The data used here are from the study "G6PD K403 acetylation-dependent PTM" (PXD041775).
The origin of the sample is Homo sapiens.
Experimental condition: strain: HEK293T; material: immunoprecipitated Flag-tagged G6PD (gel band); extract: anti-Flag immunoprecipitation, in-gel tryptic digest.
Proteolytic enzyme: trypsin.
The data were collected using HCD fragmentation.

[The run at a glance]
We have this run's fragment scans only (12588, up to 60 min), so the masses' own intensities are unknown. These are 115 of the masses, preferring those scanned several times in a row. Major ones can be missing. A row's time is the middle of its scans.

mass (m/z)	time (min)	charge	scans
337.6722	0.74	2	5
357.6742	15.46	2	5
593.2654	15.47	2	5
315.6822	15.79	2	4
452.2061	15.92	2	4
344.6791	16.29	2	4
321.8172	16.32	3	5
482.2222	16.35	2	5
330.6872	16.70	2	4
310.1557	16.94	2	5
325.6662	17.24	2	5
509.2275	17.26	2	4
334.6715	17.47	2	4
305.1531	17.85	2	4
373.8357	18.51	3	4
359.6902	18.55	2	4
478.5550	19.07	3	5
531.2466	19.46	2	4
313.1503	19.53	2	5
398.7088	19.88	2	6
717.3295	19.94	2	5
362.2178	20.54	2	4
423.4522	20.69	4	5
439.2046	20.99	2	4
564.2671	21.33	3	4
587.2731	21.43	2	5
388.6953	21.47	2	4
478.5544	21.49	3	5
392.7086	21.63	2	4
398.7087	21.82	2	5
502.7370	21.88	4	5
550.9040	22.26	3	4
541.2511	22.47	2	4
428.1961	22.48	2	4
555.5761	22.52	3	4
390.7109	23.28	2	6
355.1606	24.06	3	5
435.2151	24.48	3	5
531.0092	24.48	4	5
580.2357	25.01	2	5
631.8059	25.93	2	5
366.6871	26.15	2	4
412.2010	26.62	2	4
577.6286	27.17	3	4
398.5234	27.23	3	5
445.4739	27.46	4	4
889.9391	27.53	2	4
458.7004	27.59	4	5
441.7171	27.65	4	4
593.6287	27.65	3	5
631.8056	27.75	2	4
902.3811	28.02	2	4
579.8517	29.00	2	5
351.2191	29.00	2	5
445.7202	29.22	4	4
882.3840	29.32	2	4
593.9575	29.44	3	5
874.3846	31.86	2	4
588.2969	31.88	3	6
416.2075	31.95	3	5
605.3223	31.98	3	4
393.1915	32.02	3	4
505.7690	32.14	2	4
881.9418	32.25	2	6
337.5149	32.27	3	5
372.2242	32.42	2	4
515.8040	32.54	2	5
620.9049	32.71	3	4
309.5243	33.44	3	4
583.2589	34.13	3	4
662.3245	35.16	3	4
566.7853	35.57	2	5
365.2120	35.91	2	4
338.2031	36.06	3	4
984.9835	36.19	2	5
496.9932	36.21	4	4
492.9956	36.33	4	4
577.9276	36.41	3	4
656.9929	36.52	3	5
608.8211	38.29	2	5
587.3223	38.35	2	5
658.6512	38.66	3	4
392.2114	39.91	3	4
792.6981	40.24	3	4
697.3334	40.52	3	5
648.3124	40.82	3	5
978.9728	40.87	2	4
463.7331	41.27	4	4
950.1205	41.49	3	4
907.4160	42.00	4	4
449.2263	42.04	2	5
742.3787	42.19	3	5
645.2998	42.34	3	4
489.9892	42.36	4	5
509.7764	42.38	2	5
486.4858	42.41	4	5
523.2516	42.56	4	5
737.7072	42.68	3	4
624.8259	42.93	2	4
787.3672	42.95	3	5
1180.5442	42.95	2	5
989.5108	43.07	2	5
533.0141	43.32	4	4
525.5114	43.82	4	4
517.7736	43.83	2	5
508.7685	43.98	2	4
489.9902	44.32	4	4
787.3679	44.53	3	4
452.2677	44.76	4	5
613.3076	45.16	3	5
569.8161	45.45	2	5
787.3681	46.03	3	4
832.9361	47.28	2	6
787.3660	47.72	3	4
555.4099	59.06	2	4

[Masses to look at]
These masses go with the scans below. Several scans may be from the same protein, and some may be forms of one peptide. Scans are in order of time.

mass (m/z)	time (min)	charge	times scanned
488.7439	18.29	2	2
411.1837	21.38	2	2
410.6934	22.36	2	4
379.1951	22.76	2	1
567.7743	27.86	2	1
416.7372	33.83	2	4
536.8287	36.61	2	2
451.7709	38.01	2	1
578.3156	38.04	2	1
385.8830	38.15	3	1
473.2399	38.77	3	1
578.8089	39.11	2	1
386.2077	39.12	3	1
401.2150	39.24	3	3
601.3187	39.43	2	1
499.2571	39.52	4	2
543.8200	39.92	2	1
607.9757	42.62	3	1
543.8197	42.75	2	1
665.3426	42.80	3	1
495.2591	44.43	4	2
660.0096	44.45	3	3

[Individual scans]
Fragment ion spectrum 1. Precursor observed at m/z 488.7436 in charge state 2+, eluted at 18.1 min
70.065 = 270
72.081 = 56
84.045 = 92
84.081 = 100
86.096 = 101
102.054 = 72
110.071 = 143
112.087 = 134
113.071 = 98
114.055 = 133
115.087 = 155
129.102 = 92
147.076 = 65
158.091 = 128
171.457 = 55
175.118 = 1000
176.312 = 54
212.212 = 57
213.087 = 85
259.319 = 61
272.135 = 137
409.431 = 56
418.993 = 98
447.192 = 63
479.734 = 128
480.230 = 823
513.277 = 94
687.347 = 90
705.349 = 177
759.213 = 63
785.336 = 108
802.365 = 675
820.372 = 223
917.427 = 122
Leading candidate: RDLQSSDR (near certain, 99%)
Labelled peaks: {"Q-NH3 immonium": 84.045, "L/I immonium": 86.096, "R-NH3 immonium": 112.087, "y1-NH3": 158.091, "y1": 175.118, "b2": 272.135, "precursor-H2O²⁺": 479.734, "precursor-NH3²⁺": 480.230, "b4": 513.277, "b6": 687.347, "y6": 705.349, "b7-NH3": 785.336, "b7": 802.365, "y7": 820.372}

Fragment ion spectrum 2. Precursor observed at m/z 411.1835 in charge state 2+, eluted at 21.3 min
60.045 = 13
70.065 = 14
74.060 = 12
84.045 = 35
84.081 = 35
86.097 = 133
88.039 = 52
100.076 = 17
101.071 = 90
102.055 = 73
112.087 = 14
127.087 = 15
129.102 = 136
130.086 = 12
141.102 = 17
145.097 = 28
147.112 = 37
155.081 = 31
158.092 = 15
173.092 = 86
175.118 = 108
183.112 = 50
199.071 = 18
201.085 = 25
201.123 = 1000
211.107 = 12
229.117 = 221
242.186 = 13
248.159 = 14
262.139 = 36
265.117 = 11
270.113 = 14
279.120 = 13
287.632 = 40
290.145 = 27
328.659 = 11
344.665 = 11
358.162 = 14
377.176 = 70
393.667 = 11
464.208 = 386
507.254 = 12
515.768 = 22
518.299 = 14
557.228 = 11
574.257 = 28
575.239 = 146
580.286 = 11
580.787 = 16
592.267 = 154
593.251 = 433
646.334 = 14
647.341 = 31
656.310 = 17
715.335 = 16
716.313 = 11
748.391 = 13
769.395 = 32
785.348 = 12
Leading candidate: DLQ(deam)SSDR (very likely, 95%)
Labelled peaks: {"S immonium": 60.045, "L/I immonium": 86.097, "a1": 88.039, "R-NH3 immonium": 112.087, "y1-NH3": 158.092, "y1": 175.118, "a2": 201.123, "b2-H2O": 211.107, "b2": 229.117, "y2": 290.145, "y6-H2O²⁺": 344.665, "b3": 358.162, "y3": 377.176, "y4": 464.208, "y5-H2O": 575.239, "y5": 593.251}

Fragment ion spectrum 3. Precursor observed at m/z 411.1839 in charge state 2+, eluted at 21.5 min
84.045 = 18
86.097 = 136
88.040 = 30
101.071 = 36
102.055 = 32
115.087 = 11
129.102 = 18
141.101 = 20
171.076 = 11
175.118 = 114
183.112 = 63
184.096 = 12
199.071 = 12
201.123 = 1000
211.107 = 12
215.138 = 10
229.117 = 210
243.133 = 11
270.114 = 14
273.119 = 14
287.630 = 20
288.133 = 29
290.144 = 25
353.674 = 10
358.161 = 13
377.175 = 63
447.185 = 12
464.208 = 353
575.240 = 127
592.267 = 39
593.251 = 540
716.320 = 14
The same precursor as scan 2 and at about the same time. Shared peaks include that scan's b2, b3, y1, y2, y3, y4 and y5.
Leading candidate: DLQ(deam)SSDR (near certain, 99%)
Labelled peaks: {"L/I immonium": 86.097, "a1": 88.040, "y1": 175.118, "a2": 201.123, "b2-H2O": 211.107, "int. LQ(deam)-CO": 215.138, "b2": 229.117, "int. LQ(deam)": 243.133, "y2-NH3": 273.119, "y2": 290.144, "y6²⁺": 353.674, "b3": 358.161, "y3": 377.175, "y4-NH3": 447.185, "y4": 464.208, "y5-H2O": 575.240, "y5": 593.251}

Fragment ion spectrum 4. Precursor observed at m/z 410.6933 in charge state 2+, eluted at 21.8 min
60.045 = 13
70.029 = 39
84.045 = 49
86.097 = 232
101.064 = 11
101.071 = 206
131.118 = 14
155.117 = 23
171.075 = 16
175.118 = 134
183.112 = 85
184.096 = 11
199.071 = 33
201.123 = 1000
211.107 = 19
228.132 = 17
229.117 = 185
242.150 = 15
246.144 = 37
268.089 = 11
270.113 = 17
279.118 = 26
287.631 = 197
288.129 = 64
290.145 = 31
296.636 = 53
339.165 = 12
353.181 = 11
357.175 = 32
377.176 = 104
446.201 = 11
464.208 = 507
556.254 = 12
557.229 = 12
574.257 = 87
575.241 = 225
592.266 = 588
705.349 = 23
Compared with scan 2, the neutral mass is about 0.98 Da lighter. Recurring here: that scan's b2, y1, y2, y3 and y4. Shifted by that mass: scan 2's b3 to 357.175, y5 to 592.266.
Leading candidate: DLQSSDR (near certain, 99%)
Labelled peaks: {"S immonium": 60.045, "Q-NH3 immonium": 84.045, "L/I immonium": 86.097, "Q immonium": 101.071, "y1": 175.118, "a2": 201.123, "b2-H2O": 211.107, "b2": 229.117, "int. LQ": 242.150, "y5-H2O²⁺": 287.631, "y2": 290.145, "y5²⁺": 296.636, "b3-H2O": 339.165, "y6²⁺": 353.181, "b3": 357.175, "y3": 377.176, "y4-H2O": 446.201, "y4": 464.208, "y5-H2O": 574.257, "y5-NH3": 575.241, "y5": 592.266, "y6": 705.349}

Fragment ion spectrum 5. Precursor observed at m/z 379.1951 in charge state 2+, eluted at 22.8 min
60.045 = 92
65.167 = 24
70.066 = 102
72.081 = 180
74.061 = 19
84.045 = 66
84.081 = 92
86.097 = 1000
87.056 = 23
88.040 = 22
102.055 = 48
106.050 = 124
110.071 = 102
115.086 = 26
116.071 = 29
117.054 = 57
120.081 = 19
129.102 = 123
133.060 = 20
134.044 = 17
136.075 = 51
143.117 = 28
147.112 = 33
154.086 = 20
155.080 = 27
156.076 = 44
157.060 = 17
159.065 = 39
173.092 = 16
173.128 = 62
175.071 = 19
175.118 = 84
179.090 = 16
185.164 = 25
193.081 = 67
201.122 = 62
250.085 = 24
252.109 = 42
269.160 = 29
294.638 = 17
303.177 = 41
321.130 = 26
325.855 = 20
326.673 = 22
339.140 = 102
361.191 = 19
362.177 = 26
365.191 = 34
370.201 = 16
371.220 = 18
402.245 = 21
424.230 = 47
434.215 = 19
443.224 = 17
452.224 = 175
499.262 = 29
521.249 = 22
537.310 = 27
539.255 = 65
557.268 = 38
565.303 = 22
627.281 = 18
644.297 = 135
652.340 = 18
Leading candidate: LSNHISS (near certain, 99%)
Labelled peaks: {"S immonium": 60.045, "L/I immonium": 86.097, "N immonium": 87.056, "y1-H2O": 88.040, "y1": 106.050, "H immonium": 110.071, "a2": 173.128, "y2-H2O": 175.071, "y2": 193.081, "b2": 201.122, "int. NH": 252.109, "int. SNH-H2O": 321.130, "b6²⁺": 326.673, "int. SNH": 339.140, "int. NHI": 365.191, "a4": 424.230, "b4-H2O": 434.215, "y4": 443.224, "b4": 452.224, "a5": 537.310, "y5-H2O": 539.255, "y5": 557.268, "b5": 565.303, "y6": 644.297, "b6": 652.340}

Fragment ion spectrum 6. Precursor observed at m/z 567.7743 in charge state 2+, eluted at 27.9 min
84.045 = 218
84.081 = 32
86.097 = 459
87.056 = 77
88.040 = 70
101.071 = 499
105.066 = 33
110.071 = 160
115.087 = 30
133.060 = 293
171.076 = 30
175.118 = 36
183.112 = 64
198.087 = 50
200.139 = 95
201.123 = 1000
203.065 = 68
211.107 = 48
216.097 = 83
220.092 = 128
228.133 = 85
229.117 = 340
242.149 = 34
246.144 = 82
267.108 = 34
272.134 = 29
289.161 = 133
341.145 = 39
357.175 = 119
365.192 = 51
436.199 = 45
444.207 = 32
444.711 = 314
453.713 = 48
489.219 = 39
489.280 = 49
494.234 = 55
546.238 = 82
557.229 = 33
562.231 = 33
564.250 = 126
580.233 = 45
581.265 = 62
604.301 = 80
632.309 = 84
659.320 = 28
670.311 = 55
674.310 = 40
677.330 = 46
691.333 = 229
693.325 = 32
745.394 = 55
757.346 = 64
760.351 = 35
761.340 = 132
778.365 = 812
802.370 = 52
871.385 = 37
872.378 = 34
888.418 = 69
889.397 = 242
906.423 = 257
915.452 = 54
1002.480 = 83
Relative to scan 4, the neutral mass is about 314.16 Da heavier. Recurring here: that scan's b2 and b3. Moved by the same mass: scan 4's y1 to 489.280 (y4 here), y2 to 604.301 (y5 here), y3 to 691.333 (y6 here), y4 to 778.365 (y7 here), y5 to 906.423 (y8 here).
Leading candidate: DLQSSDRLSN (near certain, 99%)
Labelled peaks: {"Q-NH3 immonium": 84.045, "L/I immonium": 86.097, "N immonium": 87.056, "a1": 88.040, "Q immonium": 101.071, "y1": 133.060, "int. QS-H2O": 198.087, "a2": 201.123, "y2-NH3": 203.065, "b2-H2O": 211.107, "int. QS": 216.097, "y2": 220.092, "b2": 229.117, "int. LQ": 242.149, "int. DR": 272.134, "b3": 357.175, "b4": 444.207, "y8-H2O²⁺": 444.711, "y8²⁺": 453.713, "y4": 489.280, "y5": 604.301, "y6-NH3": 674.310, "y6": 691.333, "y7-H2O": 760.351, "y7-NH3": 761.340, "y7": 778.365, "b7": 802.370, "y8-H2O": 888.418, "y8-NH3": 889.397, "y8": 906.423, "b8": 915.452, "b9": 1002.480}

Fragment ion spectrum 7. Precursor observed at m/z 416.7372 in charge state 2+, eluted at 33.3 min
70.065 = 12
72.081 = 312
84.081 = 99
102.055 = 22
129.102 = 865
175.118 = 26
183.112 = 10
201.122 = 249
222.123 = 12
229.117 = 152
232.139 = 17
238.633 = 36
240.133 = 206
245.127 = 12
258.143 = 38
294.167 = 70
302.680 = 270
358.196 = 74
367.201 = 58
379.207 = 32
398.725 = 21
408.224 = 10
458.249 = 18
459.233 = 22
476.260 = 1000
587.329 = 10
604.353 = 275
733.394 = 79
Leading candidate: VEKPFGR (near certain, 99%)
Labelled peaks: {"P immonium": 70.065, "V immonium": 72.081, "K-NH3 immonium": 84.081, "E immonium": 102.055, "y1": 175.118, "a2": 201.122, "b2": 229.117, "y2": 232.139, "y4²⁺": 238.633, "int. EK-H2O": 240.133, "int. PF": 245.127, "int. EK": 258.143, "y5-NH3²⁺": 294.167, "y5²⁺": 302.680, "y6-H2O²⁺": 358.196, "y6²⁺": 367.201, "y3": 379.207, "precursor-NH3²⁺": 408.224, "y4-H2O": 458.249, "y4-NH3": 459.233, "y4": 476.260, "y5-NH3": 587.329, "y5": 604.353, "y6": 733.394}

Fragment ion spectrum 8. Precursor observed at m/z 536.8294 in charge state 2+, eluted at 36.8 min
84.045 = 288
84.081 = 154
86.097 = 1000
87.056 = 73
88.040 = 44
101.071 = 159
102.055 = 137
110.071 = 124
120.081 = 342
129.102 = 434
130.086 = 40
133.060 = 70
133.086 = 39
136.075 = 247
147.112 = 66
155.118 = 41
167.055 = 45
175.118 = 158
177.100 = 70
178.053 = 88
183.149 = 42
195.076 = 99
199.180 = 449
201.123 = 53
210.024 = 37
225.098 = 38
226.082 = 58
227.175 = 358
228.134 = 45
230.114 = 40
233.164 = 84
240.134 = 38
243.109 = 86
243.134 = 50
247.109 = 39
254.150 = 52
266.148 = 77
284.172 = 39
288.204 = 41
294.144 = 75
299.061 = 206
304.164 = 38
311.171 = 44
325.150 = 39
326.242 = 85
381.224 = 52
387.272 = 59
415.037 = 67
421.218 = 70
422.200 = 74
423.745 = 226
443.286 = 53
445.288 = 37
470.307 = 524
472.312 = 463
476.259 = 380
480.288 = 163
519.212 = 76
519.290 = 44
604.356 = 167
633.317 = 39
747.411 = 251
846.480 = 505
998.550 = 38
Relative to scan 7, the neutral mass is about 240.18 Da heavier. The peaks in common include that scan's y1, y4 and y5.
Leading candidate: IIVE(me)KPFGR (very likely, 90%)
Labelled peaks: {"K-NH3 immonium": 84.081, "L/I immonium": 86.097, "F immonium": 120.081, "y1": 175.118, "a2": 199.180, "b2": 227.175, "int. VE(me)": 243.134, "b3": 326.242, "y7²⁺": 423.745, "y4": 476.259, "y8²⁺": 480.288, "y5": 604.356, "y6": 747.411, "y7": 846.480}

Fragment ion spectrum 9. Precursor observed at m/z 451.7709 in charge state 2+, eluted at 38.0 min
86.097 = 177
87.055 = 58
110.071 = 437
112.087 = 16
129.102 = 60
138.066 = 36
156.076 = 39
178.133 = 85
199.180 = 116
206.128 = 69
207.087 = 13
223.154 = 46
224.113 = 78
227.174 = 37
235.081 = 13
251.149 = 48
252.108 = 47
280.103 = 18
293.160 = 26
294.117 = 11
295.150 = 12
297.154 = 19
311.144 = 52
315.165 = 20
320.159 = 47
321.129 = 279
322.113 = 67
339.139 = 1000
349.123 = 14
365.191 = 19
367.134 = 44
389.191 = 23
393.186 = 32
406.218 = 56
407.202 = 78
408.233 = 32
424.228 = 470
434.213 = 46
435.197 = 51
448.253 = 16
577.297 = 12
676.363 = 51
Compared with scan 8, the neutral mass is about 170.12 Da lighter. Shared peaks include that scan's b2. Moved by the same mass: scan 8's y6 to 577.297 (y5 here), y7 to 676.363 (y6 here).
Leading candidate: IIVEKPFG (likely, 75%)
Labelled peaks: {"L/I immonium": 86.097, "a2": 199.180, "b2": 227.174, "y3": 320.159, "y4": 448.253, "y5": 577.297, "y6": 676.363}

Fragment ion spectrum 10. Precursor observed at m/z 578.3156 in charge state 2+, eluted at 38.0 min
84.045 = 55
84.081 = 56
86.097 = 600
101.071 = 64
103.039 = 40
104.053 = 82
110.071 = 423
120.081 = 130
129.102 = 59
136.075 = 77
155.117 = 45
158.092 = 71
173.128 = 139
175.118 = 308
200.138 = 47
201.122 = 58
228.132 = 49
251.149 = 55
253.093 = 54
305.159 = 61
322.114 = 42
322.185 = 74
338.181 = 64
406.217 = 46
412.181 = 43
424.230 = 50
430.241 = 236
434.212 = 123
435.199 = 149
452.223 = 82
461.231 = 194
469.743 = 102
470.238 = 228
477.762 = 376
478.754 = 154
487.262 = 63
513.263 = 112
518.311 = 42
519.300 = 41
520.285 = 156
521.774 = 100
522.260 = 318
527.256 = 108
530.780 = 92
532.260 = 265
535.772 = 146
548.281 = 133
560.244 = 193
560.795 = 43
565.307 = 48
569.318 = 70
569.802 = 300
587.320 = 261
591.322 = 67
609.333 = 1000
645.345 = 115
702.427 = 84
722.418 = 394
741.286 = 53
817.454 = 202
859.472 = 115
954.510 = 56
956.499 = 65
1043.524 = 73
Leading candidate: LS(-h2o)NHISSLFR (likely, 80%)
Labelled peaks: {"L/I immonium": 86.097, "H immonium": 110.071, "F immonium": 120.081, "a2": 155.117, "y1-NH3": 158.092, "int. IS-CO": 173.128, "y1": 175.118, "int. IS": 201.122, "int. HI": 251.149, "y2-NH3": 305.159, "y2": 322.185, "int. HIS": 338.181, "a4": 406.217, "y7²⁺": 430.241, "b4": 434.212, "int. NHIS": 452.223, "y8²⁺": 487.262, "y9-NH3²⁺": 513.263, "y9²⁺": 521.774, "precursor-NH3²⁺": 569.802, "y5-H2O": 591.322, "y5": 609.333, "y6": 722.418, "y7": 859.472, "y8-NH3": 956.499}

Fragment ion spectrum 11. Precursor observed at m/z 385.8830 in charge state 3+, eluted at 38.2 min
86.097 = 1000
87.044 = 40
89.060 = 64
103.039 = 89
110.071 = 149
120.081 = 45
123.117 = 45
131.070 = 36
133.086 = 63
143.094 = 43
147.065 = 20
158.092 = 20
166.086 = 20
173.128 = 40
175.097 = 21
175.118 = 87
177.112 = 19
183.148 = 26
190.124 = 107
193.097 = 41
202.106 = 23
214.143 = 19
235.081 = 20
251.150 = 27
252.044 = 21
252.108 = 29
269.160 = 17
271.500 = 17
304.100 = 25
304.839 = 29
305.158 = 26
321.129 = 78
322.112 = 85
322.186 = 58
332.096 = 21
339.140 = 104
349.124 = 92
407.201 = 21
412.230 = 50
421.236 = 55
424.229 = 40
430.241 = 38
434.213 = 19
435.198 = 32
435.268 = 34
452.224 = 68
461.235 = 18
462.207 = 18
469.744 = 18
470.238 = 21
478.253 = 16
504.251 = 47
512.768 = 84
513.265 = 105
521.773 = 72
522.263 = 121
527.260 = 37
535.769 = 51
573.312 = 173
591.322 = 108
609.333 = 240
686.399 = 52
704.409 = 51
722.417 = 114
Leading candidate: not identified

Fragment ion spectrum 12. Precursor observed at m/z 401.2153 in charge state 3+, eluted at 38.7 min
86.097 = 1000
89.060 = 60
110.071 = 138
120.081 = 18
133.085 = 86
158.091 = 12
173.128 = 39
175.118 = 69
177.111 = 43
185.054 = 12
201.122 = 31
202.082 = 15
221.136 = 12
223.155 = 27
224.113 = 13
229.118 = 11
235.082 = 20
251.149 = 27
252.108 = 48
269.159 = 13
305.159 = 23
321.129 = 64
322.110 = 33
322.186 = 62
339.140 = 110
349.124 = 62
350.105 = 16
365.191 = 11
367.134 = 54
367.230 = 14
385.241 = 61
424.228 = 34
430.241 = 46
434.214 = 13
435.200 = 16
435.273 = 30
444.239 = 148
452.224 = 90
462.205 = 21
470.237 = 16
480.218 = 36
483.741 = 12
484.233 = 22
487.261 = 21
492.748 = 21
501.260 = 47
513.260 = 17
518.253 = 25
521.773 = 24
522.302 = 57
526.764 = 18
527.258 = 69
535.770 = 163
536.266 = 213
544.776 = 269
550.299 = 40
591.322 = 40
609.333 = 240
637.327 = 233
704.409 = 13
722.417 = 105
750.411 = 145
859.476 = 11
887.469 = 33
Leading candidate: LSNHIS(fo)SLFR (long shot, 30%); LS(fo)NHISSLFR (long shot, 30%); LSNHISS(fo)LFR (long shot, 20%)
The fragments leave the site open.
Labelled peaks (top candidate): {"L/I immonium": 86.097, "H immonium": 110.071, "F immonium": 120.081, "y1-NH3": 158.091, "a2": 173.128, "y1": 175.118, "b2": 201.122, "int. SN": 202.082, "int. HI-CO": 223.155, "int. NH-CO": 224.113, "int. IS(fo)": 229.118, "int. HI": 251.149, "int. NH": 252.108, "y2-NH3": 305.159, "int. SNH-H2O": 321.129, "y2": 322.186, "int. SNH": 339.140, "int. NHI": 365.191, "a4": 424.228, "b4-H2O": 434.214, "b4-NH3": 435.200, "y3": 435.273, "y7²⁺": 444.239, "b4": 452.224, "int. NHIS(fo)": 480.218, "y8-NH3²⁺": 492.748, "y8²⁺": 501.260, "y4": 522.302, "y9-H2O²⁺": 535.770, "y9-NH3²⁺": 536.266, "y9²⁺": 544.776, "y5": 637.327, "y6": 750.411, "y7": 887.469}

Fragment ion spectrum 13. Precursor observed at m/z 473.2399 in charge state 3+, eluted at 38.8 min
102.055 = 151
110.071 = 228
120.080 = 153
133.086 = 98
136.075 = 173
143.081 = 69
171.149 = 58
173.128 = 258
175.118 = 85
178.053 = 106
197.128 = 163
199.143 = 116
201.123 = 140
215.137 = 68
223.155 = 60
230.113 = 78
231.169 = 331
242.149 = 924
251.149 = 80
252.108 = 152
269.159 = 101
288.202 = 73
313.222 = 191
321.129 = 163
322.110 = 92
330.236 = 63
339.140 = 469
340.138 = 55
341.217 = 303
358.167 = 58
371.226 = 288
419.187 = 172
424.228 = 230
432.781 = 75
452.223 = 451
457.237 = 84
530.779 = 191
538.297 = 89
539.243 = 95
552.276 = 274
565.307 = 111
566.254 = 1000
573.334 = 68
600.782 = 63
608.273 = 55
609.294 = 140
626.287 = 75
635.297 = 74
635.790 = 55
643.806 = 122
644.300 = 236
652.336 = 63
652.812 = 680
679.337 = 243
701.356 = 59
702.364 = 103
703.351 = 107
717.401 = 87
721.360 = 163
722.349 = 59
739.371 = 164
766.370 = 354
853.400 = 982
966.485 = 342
Relative to scan 5, this peptide measures about 660.32 Da heavier. Recurring here: that scan's b2, b4, b5 and b6. Moved by the same mass: scan 5's y1 to 766.370 (y6 here), y2 to 853.400 (y7 here).
Leading candidate: LSNHISSLFRED (near certain, 99%)
Labelled peaks: {"E immonium": 102.055, "H immonium": 110.071, "F immonium": 120.080, "a2": 173.128, "b2": 201.123, "int. HI-CO": 223.155, "int. HI": 251.149, "int. NH": 252.108, "int. SNH-H2O": 321.129, "int. SNH": 339.140, "y3": 419.187, "a4": 424.228, "b4": 452.223, "y9²⁺": 552.276, "b5": 565.307, "y4": 566.254, "y10-NH3²⁺": 600.782, "y10²⁺": 609.294, "y11-H2O²⁺": 643.806, "y11-NH3²⁺": 644.300, "b6": 652.336, "y11²⁺": 652.812, "y5": 679.337, "b7-H2O": 721.360, "b7-NH3": 722.349, "b7": 739.371, "y6": 766.370, "y7": 853.400, "y8": 966.485}

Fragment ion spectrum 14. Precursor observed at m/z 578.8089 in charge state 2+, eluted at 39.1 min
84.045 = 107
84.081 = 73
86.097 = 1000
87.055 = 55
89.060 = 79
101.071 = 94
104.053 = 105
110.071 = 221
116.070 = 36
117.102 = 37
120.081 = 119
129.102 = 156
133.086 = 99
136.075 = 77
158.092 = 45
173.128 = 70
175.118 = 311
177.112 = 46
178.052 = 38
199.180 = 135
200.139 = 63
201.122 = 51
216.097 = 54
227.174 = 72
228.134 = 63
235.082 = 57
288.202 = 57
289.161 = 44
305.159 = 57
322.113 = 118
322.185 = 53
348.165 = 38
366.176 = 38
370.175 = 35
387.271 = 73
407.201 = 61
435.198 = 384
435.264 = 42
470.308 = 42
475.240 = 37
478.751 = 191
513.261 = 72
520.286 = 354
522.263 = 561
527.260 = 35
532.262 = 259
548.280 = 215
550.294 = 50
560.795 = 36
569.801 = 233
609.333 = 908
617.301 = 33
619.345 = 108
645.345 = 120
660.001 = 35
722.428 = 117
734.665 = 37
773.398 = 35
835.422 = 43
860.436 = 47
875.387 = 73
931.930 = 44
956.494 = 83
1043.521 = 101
Relative to scan 13, this peptide measures about 261.09 Da lighter. Recurring here: scan 13's b2. Shifted by that mass, divided by the ion's charge: that scan's y10²⁺ to 478.751 (y8²⁺ here), y11²⁺ to 522.263 (y9²⁺ here).
Leading candidate: LSN(-nh3)HISSLFR (likely, 75%)
Labelled peaks: {"L/I immonium": 86.097, "H immonium": 110.071, "F immonium": 120.081, "y1-NH3": 158.092, "a2": 173.128, "y1": 175.118, "b2": 201.122, "int. N(-nh3)H": 235.082, "y2-NH3": 305.159, "int. SN(-nh3)H": 322.113, "y2": 322.185, "int. N(-nh3)HI": 348.165, "a4": 407.201, "b4": 435.198, "y3": 435.264, "y8²⁺": 478.751, "y9-H2O²⁺": 513.261, "a5": 520.286, "y9²⁺": 522.263, "b5": 548.280, "precursor-H2O²⁺": 569.801, "y5": 609.333, "b6-H2O": 617.301, "y6": 722.428, "b8": 835.422, "y8": 956.494, "y9": 1043.521}

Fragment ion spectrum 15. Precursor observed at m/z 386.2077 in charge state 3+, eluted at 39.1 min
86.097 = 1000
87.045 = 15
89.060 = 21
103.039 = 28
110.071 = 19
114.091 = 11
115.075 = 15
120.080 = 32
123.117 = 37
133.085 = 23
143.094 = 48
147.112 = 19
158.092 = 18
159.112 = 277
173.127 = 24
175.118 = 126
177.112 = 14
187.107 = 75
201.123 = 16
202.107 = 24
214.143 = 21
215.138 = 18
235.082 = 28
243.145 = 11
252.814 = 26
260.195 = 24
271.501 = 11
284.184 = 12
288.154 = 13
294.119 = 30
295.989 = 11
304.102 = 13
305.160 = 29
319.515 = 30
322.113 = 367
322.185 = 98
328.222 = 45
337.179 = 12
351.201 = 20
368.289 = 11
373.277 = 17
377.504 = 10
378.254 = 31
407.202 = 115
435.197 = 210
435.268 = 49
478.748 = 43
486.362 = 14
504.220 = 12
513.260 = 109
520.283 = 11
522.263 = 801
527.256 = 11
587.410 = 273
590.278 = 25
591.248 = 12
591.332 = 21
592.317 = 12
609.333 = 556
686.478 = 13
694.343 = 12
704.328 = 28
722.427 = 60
Compared with scan 13, the neutral mass is about 261.10 Da lighter. The peaks in common include scan 13's b2. Shifted by that mass, divided by the ion's charge: scan 13's y10²⁺ to 478.748 (y8²⁺ here), y11²⁺ to 522.263 (y9²⁺ here).
Leading candidate: LSN(-nh3)HISSLFR (likely, 75%)
Labelled peaks: {"L/I immonium": 86.097, "H immonium": 110.071, "F immonium": 120.080, "y1-NH3": 158.092, "a2": 173.127, "y1": 175.118, "b2": 201.123, "int. N(-nh3)H": 235.082, "int. ISS": 288.154, "int. SN(-nh3)H-H2O": 304.102, "y2-NH3": 305.160, "int. SN(-nh3)H": 322.113, "y2": 322.185, "a4": 407.202, "b4": 435.197, "y3": 435.268, "y8²⁺": 478.748, "y9-H2O²⁺": 513.260, "y9²⁺": 522.263, "y5": 609.333, "b7-H2O": 704.328}

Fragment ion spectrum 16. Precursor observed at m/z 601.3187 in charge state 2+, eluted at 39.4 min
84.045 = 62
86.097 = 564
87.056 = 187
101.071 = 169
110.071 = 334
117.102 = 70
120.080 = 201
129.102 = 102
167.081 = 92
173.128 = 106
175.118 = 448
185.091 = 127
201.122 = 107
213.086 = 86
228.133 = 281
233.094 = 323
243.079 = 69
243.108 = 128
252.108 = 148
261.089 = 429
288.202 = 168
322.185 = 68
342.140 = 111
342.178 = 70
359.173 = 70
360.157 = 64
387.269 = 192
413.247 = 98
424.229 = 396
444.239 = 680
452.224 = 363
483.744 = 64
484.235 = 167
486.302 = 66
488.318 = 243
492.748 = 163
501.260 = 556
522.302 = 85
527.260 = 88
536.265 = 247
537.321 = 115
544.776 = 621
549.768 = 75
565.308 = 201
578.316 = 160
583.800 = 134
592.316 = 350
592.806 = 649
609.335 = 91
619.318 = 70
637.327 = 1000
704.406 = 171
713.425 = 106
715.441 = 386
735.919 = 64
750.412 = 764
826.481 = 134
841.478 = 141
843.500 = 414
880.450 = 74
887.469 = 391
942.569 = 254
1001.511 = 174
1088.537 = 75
Against scan 13, this peptide measures about 216.08 Da lighter. Recurring here: scan 13's b2, b4 and b5. Moved by the same mass, divided by the ion's charge: scan 13's y7 to 637.327 (y5 here), y8 to 750.412 (y6 here), y9²⁺ to 444.239 (y7²⁺ here), y10²⁺ to 501.260 (y8²⁺ here), y11²⁺ to 544.776 (y9²⁺ here).
Leading candidate: LSNHIS(fo)SLFR (likely, 80%); LSNHISS(fo)LFR (long shot, 10%)
The fragments leave the site open.
Labelled peaks (top candidate): {"L/I immonium": 86.097, "N immonium": 87.056, "H immonium": 110.071, "F immonium": 120.080, "a2": 173.128, "y1": 175.118, "b2": 201.122, "int. NH": 252.108, "y2": 322.185, "a4": 424.229, "y7²⁺": 444.239, "b4": 452.224, "y8-NH3²⁺": 492.748, "y8²⁺": 501.260, "y4": 522.302, "y9-NH3²⁺": 536.265, "y9²⁺": 544.776, "b5": 565.308, "precursor-H2O²⁺": 592.316, "precursor-NH3²⁺": 592.806, "y5-H2O": 619.318, "y5": 637.327, "y6": 750.412, "b8": 880.450, "y7": 887.469, "y8": 1001.511, "y9": 1088.537}

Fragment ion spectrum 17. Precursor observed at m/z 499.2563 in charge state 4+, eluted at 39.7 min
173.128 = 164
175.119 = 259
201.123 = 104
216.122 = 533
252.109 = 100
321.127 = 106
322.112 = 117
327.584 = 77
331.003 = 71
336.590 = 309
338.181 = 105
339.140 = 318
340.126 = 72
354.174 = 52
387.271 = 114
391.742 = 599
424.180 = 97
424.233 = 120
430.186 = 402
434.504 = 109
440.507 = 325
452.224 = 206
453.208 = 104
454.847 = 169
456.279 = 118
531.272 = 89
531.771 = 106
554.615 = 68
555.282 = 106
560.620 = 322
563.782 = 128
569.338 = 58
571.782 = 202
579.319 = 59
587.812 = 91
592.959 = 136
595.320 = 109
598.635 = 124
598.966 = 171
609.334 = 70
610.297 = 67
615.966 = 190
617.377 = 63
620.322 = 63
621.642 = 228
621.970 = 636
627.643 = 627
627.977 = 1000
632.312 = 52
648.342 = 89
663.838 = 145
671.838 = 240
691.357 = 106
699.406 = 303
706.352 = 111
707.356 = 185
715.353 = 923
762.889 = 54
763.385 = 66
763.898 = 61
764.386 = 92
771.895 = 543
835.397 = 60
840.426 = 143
Leading candidate: not identified

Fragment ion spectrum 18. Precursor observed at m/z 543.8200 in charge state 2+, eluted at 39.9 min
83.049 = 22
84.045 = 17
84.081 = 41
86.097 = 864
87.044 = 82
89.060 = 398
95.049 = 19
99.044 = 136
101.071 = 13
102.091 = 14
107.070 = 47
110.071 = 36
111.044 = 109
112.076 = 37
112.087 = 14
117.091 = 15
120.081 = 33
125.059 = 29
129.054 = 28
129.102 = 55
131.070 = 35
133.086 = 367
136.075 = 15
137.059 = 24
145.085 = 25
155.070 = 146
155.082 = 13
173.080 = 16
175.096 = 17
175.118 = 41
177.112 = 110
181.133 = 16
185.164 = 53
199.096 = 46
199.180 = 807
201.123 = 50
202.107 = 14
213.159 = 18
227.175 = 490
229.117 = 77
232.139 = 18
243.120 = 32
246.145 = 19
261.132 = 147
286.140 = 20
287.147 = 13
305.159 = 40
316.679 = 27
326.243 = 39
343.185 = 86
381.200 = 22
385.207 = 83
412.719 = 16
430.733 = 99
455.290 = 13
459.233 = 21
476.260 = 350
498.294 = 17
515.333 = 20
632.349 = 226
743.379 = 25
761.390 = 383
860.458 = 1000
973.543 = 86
Relative to scan 8, this peptide measures about 13.98 Da heavier. Shared peaks include scan 8's b2, b3, y1 and y4. Shifted by that mass, divided by the ion's charge: scan 8's y6 to 761.390, y7 to 860.458, y7²⁺ to 430.733.
Leading candidate: IIVEK(fo)PFGR (very likely, 90%)
Labelled peaks: {"E-H2O immonium": 84.045, "L/I immonium": 86.097, "R-NH3 immonium": 112.087, "F immonium": 120.081, "y1": 175.118, "int. IV-CO": 185.164, "a2": 199.180, "int. VE-CO": 201.123, "int. IV": 213.159, "b2": 227.175, "int. VE": 229.117, "y2": 232.139, "int. EK(fo)": 286.140, "y5²⁺": 316.679, "b3": 326.243, "y6²⁺": 381.200, "int. VEK(fo)": 385.207, "y7²⁺": 430.733, "b4": 455.290, "y4-NH3": 459.233, "y4": 476.260, "int. IVEK(fo)": 498.294, "y5": 632.349, "y6-H2O": 743.379, "y6": 761.390, "y7": 860.458, "y8": 973.543}

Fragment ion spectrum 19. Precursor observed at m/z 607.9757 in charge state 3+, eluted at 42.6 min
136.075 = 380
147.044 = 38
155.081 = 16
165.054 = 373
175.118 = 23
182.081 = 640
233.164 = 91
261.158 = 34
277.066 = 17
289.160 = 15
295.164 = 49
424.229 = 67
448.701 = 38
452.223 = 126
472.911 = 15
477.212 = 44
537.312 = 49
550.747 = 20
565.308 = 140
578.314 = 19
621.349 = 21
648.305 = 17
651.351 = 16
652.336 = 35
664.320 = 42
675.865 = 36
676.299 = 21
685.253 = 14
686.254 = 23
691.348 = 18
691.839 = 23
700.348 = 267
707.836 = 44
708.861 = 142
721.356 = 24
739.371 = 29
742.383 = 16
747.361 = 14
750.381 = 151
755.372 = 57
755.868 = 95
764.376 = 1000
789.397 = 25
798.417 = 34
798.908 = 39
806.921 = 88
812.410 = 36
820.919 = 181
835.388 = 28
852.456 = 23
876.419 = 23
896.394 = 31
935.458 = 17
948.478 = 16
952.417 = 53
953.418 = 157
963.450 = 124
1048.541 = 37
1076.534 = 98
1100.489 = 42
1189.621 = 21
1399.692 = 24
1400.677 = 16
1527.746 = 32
Against scan 13, this peptide measures about 404.21 Da heavier. The peaks in common include scan 13's b4, b5, b6 and b7.
Leading candidate: LSNHISSLFREDQIY (near certain, 99%)
Labelled peaks: {"Y immonium": 136.075, "y1": 182.081, "int. LF-CO": 233.164, "int. LF": 261.158, "y2": 295.164, "a4": 424.229, "b4": 452.223, "a5": 537.312, "b5": 565.308, "b10²⁺": 578.314, "b6": 652.336, "b12-H2O²⁺": 691.348, "b12-NH3²⁺": 691.839, "b12²⁺": 700.348, "b7-H2O": 721.356, "b7": 739.371, "b13-H2O²⁺": 755.372, "b13-NH3²⁺": 755.868, "b13²⁺": 764.376, "b14-NH3²⁺": 812.410, "b14²⁺": 820.919, "b8": 852.456, "b12": 1399.692, "b13": 1527.746}

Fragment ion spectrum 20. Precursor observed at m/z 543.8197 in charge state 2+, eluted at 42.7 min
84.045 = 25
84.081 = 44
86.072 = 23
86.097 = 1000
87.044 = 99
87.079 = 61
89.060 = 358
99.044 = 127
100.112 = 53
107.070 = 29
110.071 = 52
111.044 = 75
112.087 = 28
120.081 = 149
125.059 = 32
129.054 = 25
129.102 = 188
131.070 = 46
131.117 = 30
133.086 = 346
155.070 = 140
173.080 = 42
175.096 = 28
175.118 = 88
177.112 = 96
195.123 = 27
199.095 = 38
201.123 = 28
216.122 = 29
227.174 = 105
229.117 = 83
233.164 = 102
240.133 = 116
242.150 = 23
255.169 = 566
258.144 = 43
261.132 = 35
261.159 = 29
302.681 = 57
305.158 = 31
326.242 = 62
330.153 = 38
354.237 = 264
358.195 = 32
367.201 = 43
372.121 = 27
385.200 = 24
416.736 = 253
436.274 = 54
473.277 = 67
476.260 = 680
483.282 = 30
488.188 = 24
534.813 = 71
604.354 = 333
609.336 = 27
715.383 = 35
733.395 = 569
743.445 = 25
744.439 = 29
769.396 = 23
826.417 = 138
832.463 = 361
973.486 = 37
Compared with scan 8, this peptide measures about 13.98 Da heavier. Recurring here: that scan's y1, y4 and y5.
Leading candidate: (fo)-IIVEKPFGR (very likely, 85%)
Labelled peaks: {"E-H2O immonium": 84.045, "K-NH3 immonium": 84.081, "L/I immonium": 86.097, "R-NH3 immonium": 112.087, "F immonium": 120.081, "y1": 175.118, "int. VE-CO": 201.123, "a2": 227.174, "int. VE": 229.117, "int. EK-H2O": 240.133, "b2": 255.169, "int. EK": 258.144, "y5²⁺": 302.681, "a3": 326.242, "b3": 354.237, "y6-H2O²⁺": 358.195, "y6²⁺": 367.201, "y7²⁺": 416.736, "y8²⁺": 473.277, "y4": 476.260, "b4": 483.282, "precursor-H2O²⁺": 534.813, "y5": 604.354, "y6-H2O": 715.383, "y6": 733.395, "y7": 832.463}

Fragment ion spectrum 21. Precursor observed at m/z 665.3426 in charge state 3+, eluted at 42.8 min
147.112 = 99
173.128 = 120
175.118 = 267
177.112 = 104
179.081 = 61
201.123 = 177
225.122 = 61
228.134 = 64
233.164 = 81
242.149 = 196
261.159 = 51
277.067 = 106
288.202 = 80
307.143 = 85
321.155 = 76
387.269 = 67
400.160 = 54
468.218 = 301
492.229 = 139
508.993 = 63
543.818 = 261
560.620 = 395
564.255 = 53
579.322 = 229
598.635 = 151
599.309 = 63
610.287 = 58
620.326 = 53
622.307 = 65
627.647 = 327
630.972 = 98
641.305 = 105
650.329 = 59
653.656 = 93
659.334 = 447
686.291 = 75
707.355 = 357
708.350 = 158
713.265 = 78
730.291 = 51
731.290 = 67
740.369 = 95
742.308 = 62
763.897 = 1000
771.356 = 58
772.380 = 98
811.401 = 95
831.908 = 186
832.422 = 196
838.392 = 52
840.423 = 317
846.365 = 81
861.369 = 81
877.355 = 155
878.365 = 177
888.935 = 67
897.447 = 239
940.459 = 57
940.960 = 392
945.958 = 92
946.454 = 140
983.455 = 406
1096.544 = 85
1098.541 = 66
Against scan 13, the neutral mass is about 576.31 Da heavier. The peaks in common include scan 13's b2. Moved by the same mass, divided by the ion's charge: that scan's y9²⁺ to 840.423 (y13²⁺ here), y10²⁺ to 897.447 (y14²⁺ here), y11²⁺ to 940.960 (y15²⁺ here).
Leading candidate: LSNH(ox)ISSLFREDQIYR (likely, 75%)
Labelled peaks: {"a2": 173.128, "y1": 175.118, "b2": 201.123, "int. LF-CO": 233.164, "int. QI": 242.149, "int. LF": 261.159, "y2-NH3": 321.155, "b4": 468.218, "y13³⁺": 560.620, "y4": 579.322, "y14³⁺": 598.635, "y9²⁺": 620.326, "y15³⁺": 627.647, "b6-H2O": 650.329, "precursor-H2O³⁺": 659.334, "y11²⁺": 707.355, "b12²⁺": 708.350, "y12²⁺": 763.897, "b13²⁺": 772.380, "y13-NH3²⁺": 831.908, "y13²⁺": 840.423, "y14-NH3²⁺": 888.935, "y14²⁺": 897.447, "y15²⁺": 940.960}

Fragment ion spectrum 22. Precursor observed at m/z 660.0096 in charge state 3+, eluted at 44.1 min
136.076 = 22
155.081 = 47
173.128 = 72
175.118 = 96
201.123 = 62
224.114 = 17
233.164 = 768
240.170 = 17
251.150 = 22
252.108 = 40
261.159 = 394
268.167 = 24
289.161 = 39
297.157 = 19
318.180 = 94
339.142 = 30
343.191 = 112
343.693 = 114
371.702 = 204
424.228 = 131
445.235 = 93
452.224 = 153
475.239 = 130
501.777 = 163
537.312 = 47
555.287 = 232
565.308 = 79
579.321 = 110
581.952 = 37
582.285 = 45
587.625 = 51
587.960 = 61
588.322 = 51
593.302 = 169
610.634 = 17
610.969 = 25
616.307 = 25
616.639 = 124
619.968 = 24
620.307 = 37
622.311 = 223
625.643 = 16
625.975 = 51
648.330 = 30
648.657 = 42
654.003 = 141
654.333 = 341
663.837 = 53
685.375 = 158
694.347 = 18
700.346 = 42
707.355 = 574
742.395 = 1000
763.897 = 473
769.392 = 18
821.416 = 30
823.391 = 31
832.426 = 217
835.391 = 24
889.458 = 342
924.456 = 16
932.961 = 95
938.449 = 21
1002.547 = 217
Compared with scan 19, this peptide measures about 156.10 Da heavier. Recurring here: scan 19's b4, b5 and b12²⁺.
Leading candidate: LSNHISSLFREDQIYR (near certain, 99%)
Labelled peaks: {"Y immonium": 136.076, "a2": 173.128, "y1": 175.118, "b2": 201.123, "b3-H2O": 297.157, "int. SNH": 339.142, "a4": 424.228, "b4": 452.224, "a5": 537.312, "y13³⁺": 555.287, "b5": 565.308, "y4": 579.321, "y14³⁺": 593.302, "y15³⁺": 622.311, "precursor-H2O³⁺": 654.003, "precursor-NH3³⁺": 654.333, "y10²⁺": 663.837, "y5": 694.347, "b12²⁺": 700.346, "y11²⁺": 707.355, "y12²⁺": 763.897, "y6": 823.391, "y13²⁺": 832.426, "y14²⁺": 889.458, "y15-NH3²⁺": 924.456, "y15²⁺": 932.961}

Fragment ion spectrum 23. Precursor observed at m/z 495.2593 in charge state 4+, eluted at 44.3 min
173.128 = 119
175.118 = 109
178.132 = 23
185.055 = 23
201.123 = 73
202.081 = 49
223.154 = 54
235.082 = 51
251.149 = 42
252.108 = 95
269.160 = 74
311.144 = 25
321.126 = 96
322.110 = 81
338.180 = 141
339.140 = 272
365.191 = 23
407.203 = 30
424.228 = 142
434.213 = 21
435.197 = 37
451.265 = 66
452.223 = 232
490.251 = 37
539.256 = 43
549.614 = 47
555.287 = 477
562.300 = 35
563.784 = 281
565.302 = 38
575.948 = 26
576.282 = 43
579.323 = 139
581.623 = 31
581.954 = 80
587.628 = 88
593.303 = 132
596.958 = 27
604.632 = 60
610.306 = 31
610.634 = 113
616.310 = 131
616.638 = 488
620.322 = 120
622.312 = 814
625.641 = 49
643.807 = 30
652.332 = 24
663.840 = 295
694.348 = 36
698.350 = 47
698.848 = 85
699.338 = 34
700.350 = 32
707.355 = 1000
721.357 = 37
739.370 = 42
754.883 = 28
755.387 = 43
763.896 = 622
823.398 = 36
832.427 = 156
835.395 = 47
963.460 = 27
The same neutral mass as scan 22, at another charge and at about the same time. Shared peaks include that scan's y6, y10²⁺, y11²⁺, y12²⁺, y13²⁺, y13³⁺, y14³⁺ and y15³⁺.
Leading candidate: LSNHISSLFREDQIYR (near certain, 99%)
Labelled peaks: {"a2": 173.128, "y1": 175.118, "b2": 201.123, "int. SN": 202.081, "int. HI-CO": 223.154, "int. HI": 251.149, "int. NH": 252.108, "y2": 338.180, "int. SNH": 339.140, "int. NHI": 365.191, "a4": 424.228, "b4-H2O": 434.213, "b4-NH3": 435.197, "y3": 451.265, "b4": 452.223, "y7²⁺": 490.251, "y13³⁺": 555.287, "y4-NH3": 562.300, "y8²⁺": 563.784, "b5": 565.302, "y4": 579.323, "y14³⁺": 593.303, "y9²⁺": 620.322, "y15³⁺": 622.312, "b6": 652.332, "y10²⁺": 663.840, "y5": 694.348, "y11-H2O²⁺": 698.350, "y11-NH3²⁺": 698.848, "b12²⁺": 700.350, "y11²⁺": 707.355, "b7-H2O": 721.357, "b7": 739.370, "y12²⁺": 763.896, "y6": 823.398, "y13²⁺": 832.427}

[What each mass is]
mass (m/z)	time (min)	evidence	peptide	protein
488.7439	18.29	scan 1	RDLQSSDR	G6PD
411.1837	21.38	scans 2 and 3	DLQ(deam)SSDR	G6PD
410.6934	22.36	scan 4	DLQSSDR	G6PD
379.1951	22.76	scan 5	LSNHISS	G6PD
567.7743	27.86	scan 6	DLQSSDRLSN	G6PD
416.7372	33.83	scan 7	VEKPFGR	G6PD
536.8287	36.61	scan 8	IIVE(me)KPFGR	G6PD
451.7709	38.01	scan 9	IIVEKPFG (uncertain)	G6PD, if the peptide is right
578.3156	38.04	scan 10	LS(-h2o)NHISSLFR (uncertain)	G6PD, if the peptide is right
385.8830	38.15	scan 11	no label	-
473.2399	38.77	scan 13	LSNHISSLFRED	G6PD
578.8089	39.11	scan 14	LSN(-nh3)HISSLFR (uncertain)	G6PD, if the peptide is right
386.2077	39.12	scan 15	LSN(-nh3)HISSLFR (uncertain)	G6PD, if the peptide is right
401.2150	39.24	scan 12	LSNHIS(fo)SLFR (only a guess)	G6PD, if the peptide is right
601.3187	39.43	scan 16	LSNHIS(fo)SLFR (site uncertain)	G6PD
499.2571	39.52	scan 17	no label	-
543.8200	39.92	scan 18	IIVEK(fo)PFGR	G6PD
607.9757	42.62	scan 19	LSNHISSLFREDQIY	G6PD
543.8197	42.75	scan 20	(fo)-IIVEKPFGR	G6PD
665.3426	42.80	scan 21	LSNH(ox)ISSLFREDQIYR (uncertain)	G6PD, if the peptide is right
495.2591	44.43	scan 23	LSNHISSLFREDQIYR	G6PD
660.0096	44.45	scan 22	LSNHISSLFREDQIYR	G6PD

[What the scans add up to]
- Scans 1, 2, 3, 4, 5, 6, 7, 8, 13, 16, 18, 19, 20, 22 and 23: 10 peptides of Glucose-6-phosphate 1-dehydrogenase (G6PD, P11413). These scans cover residues 167-198 of its 515 residues. Scans 9, 10, 12, 14, 15 and 21 may belong here too.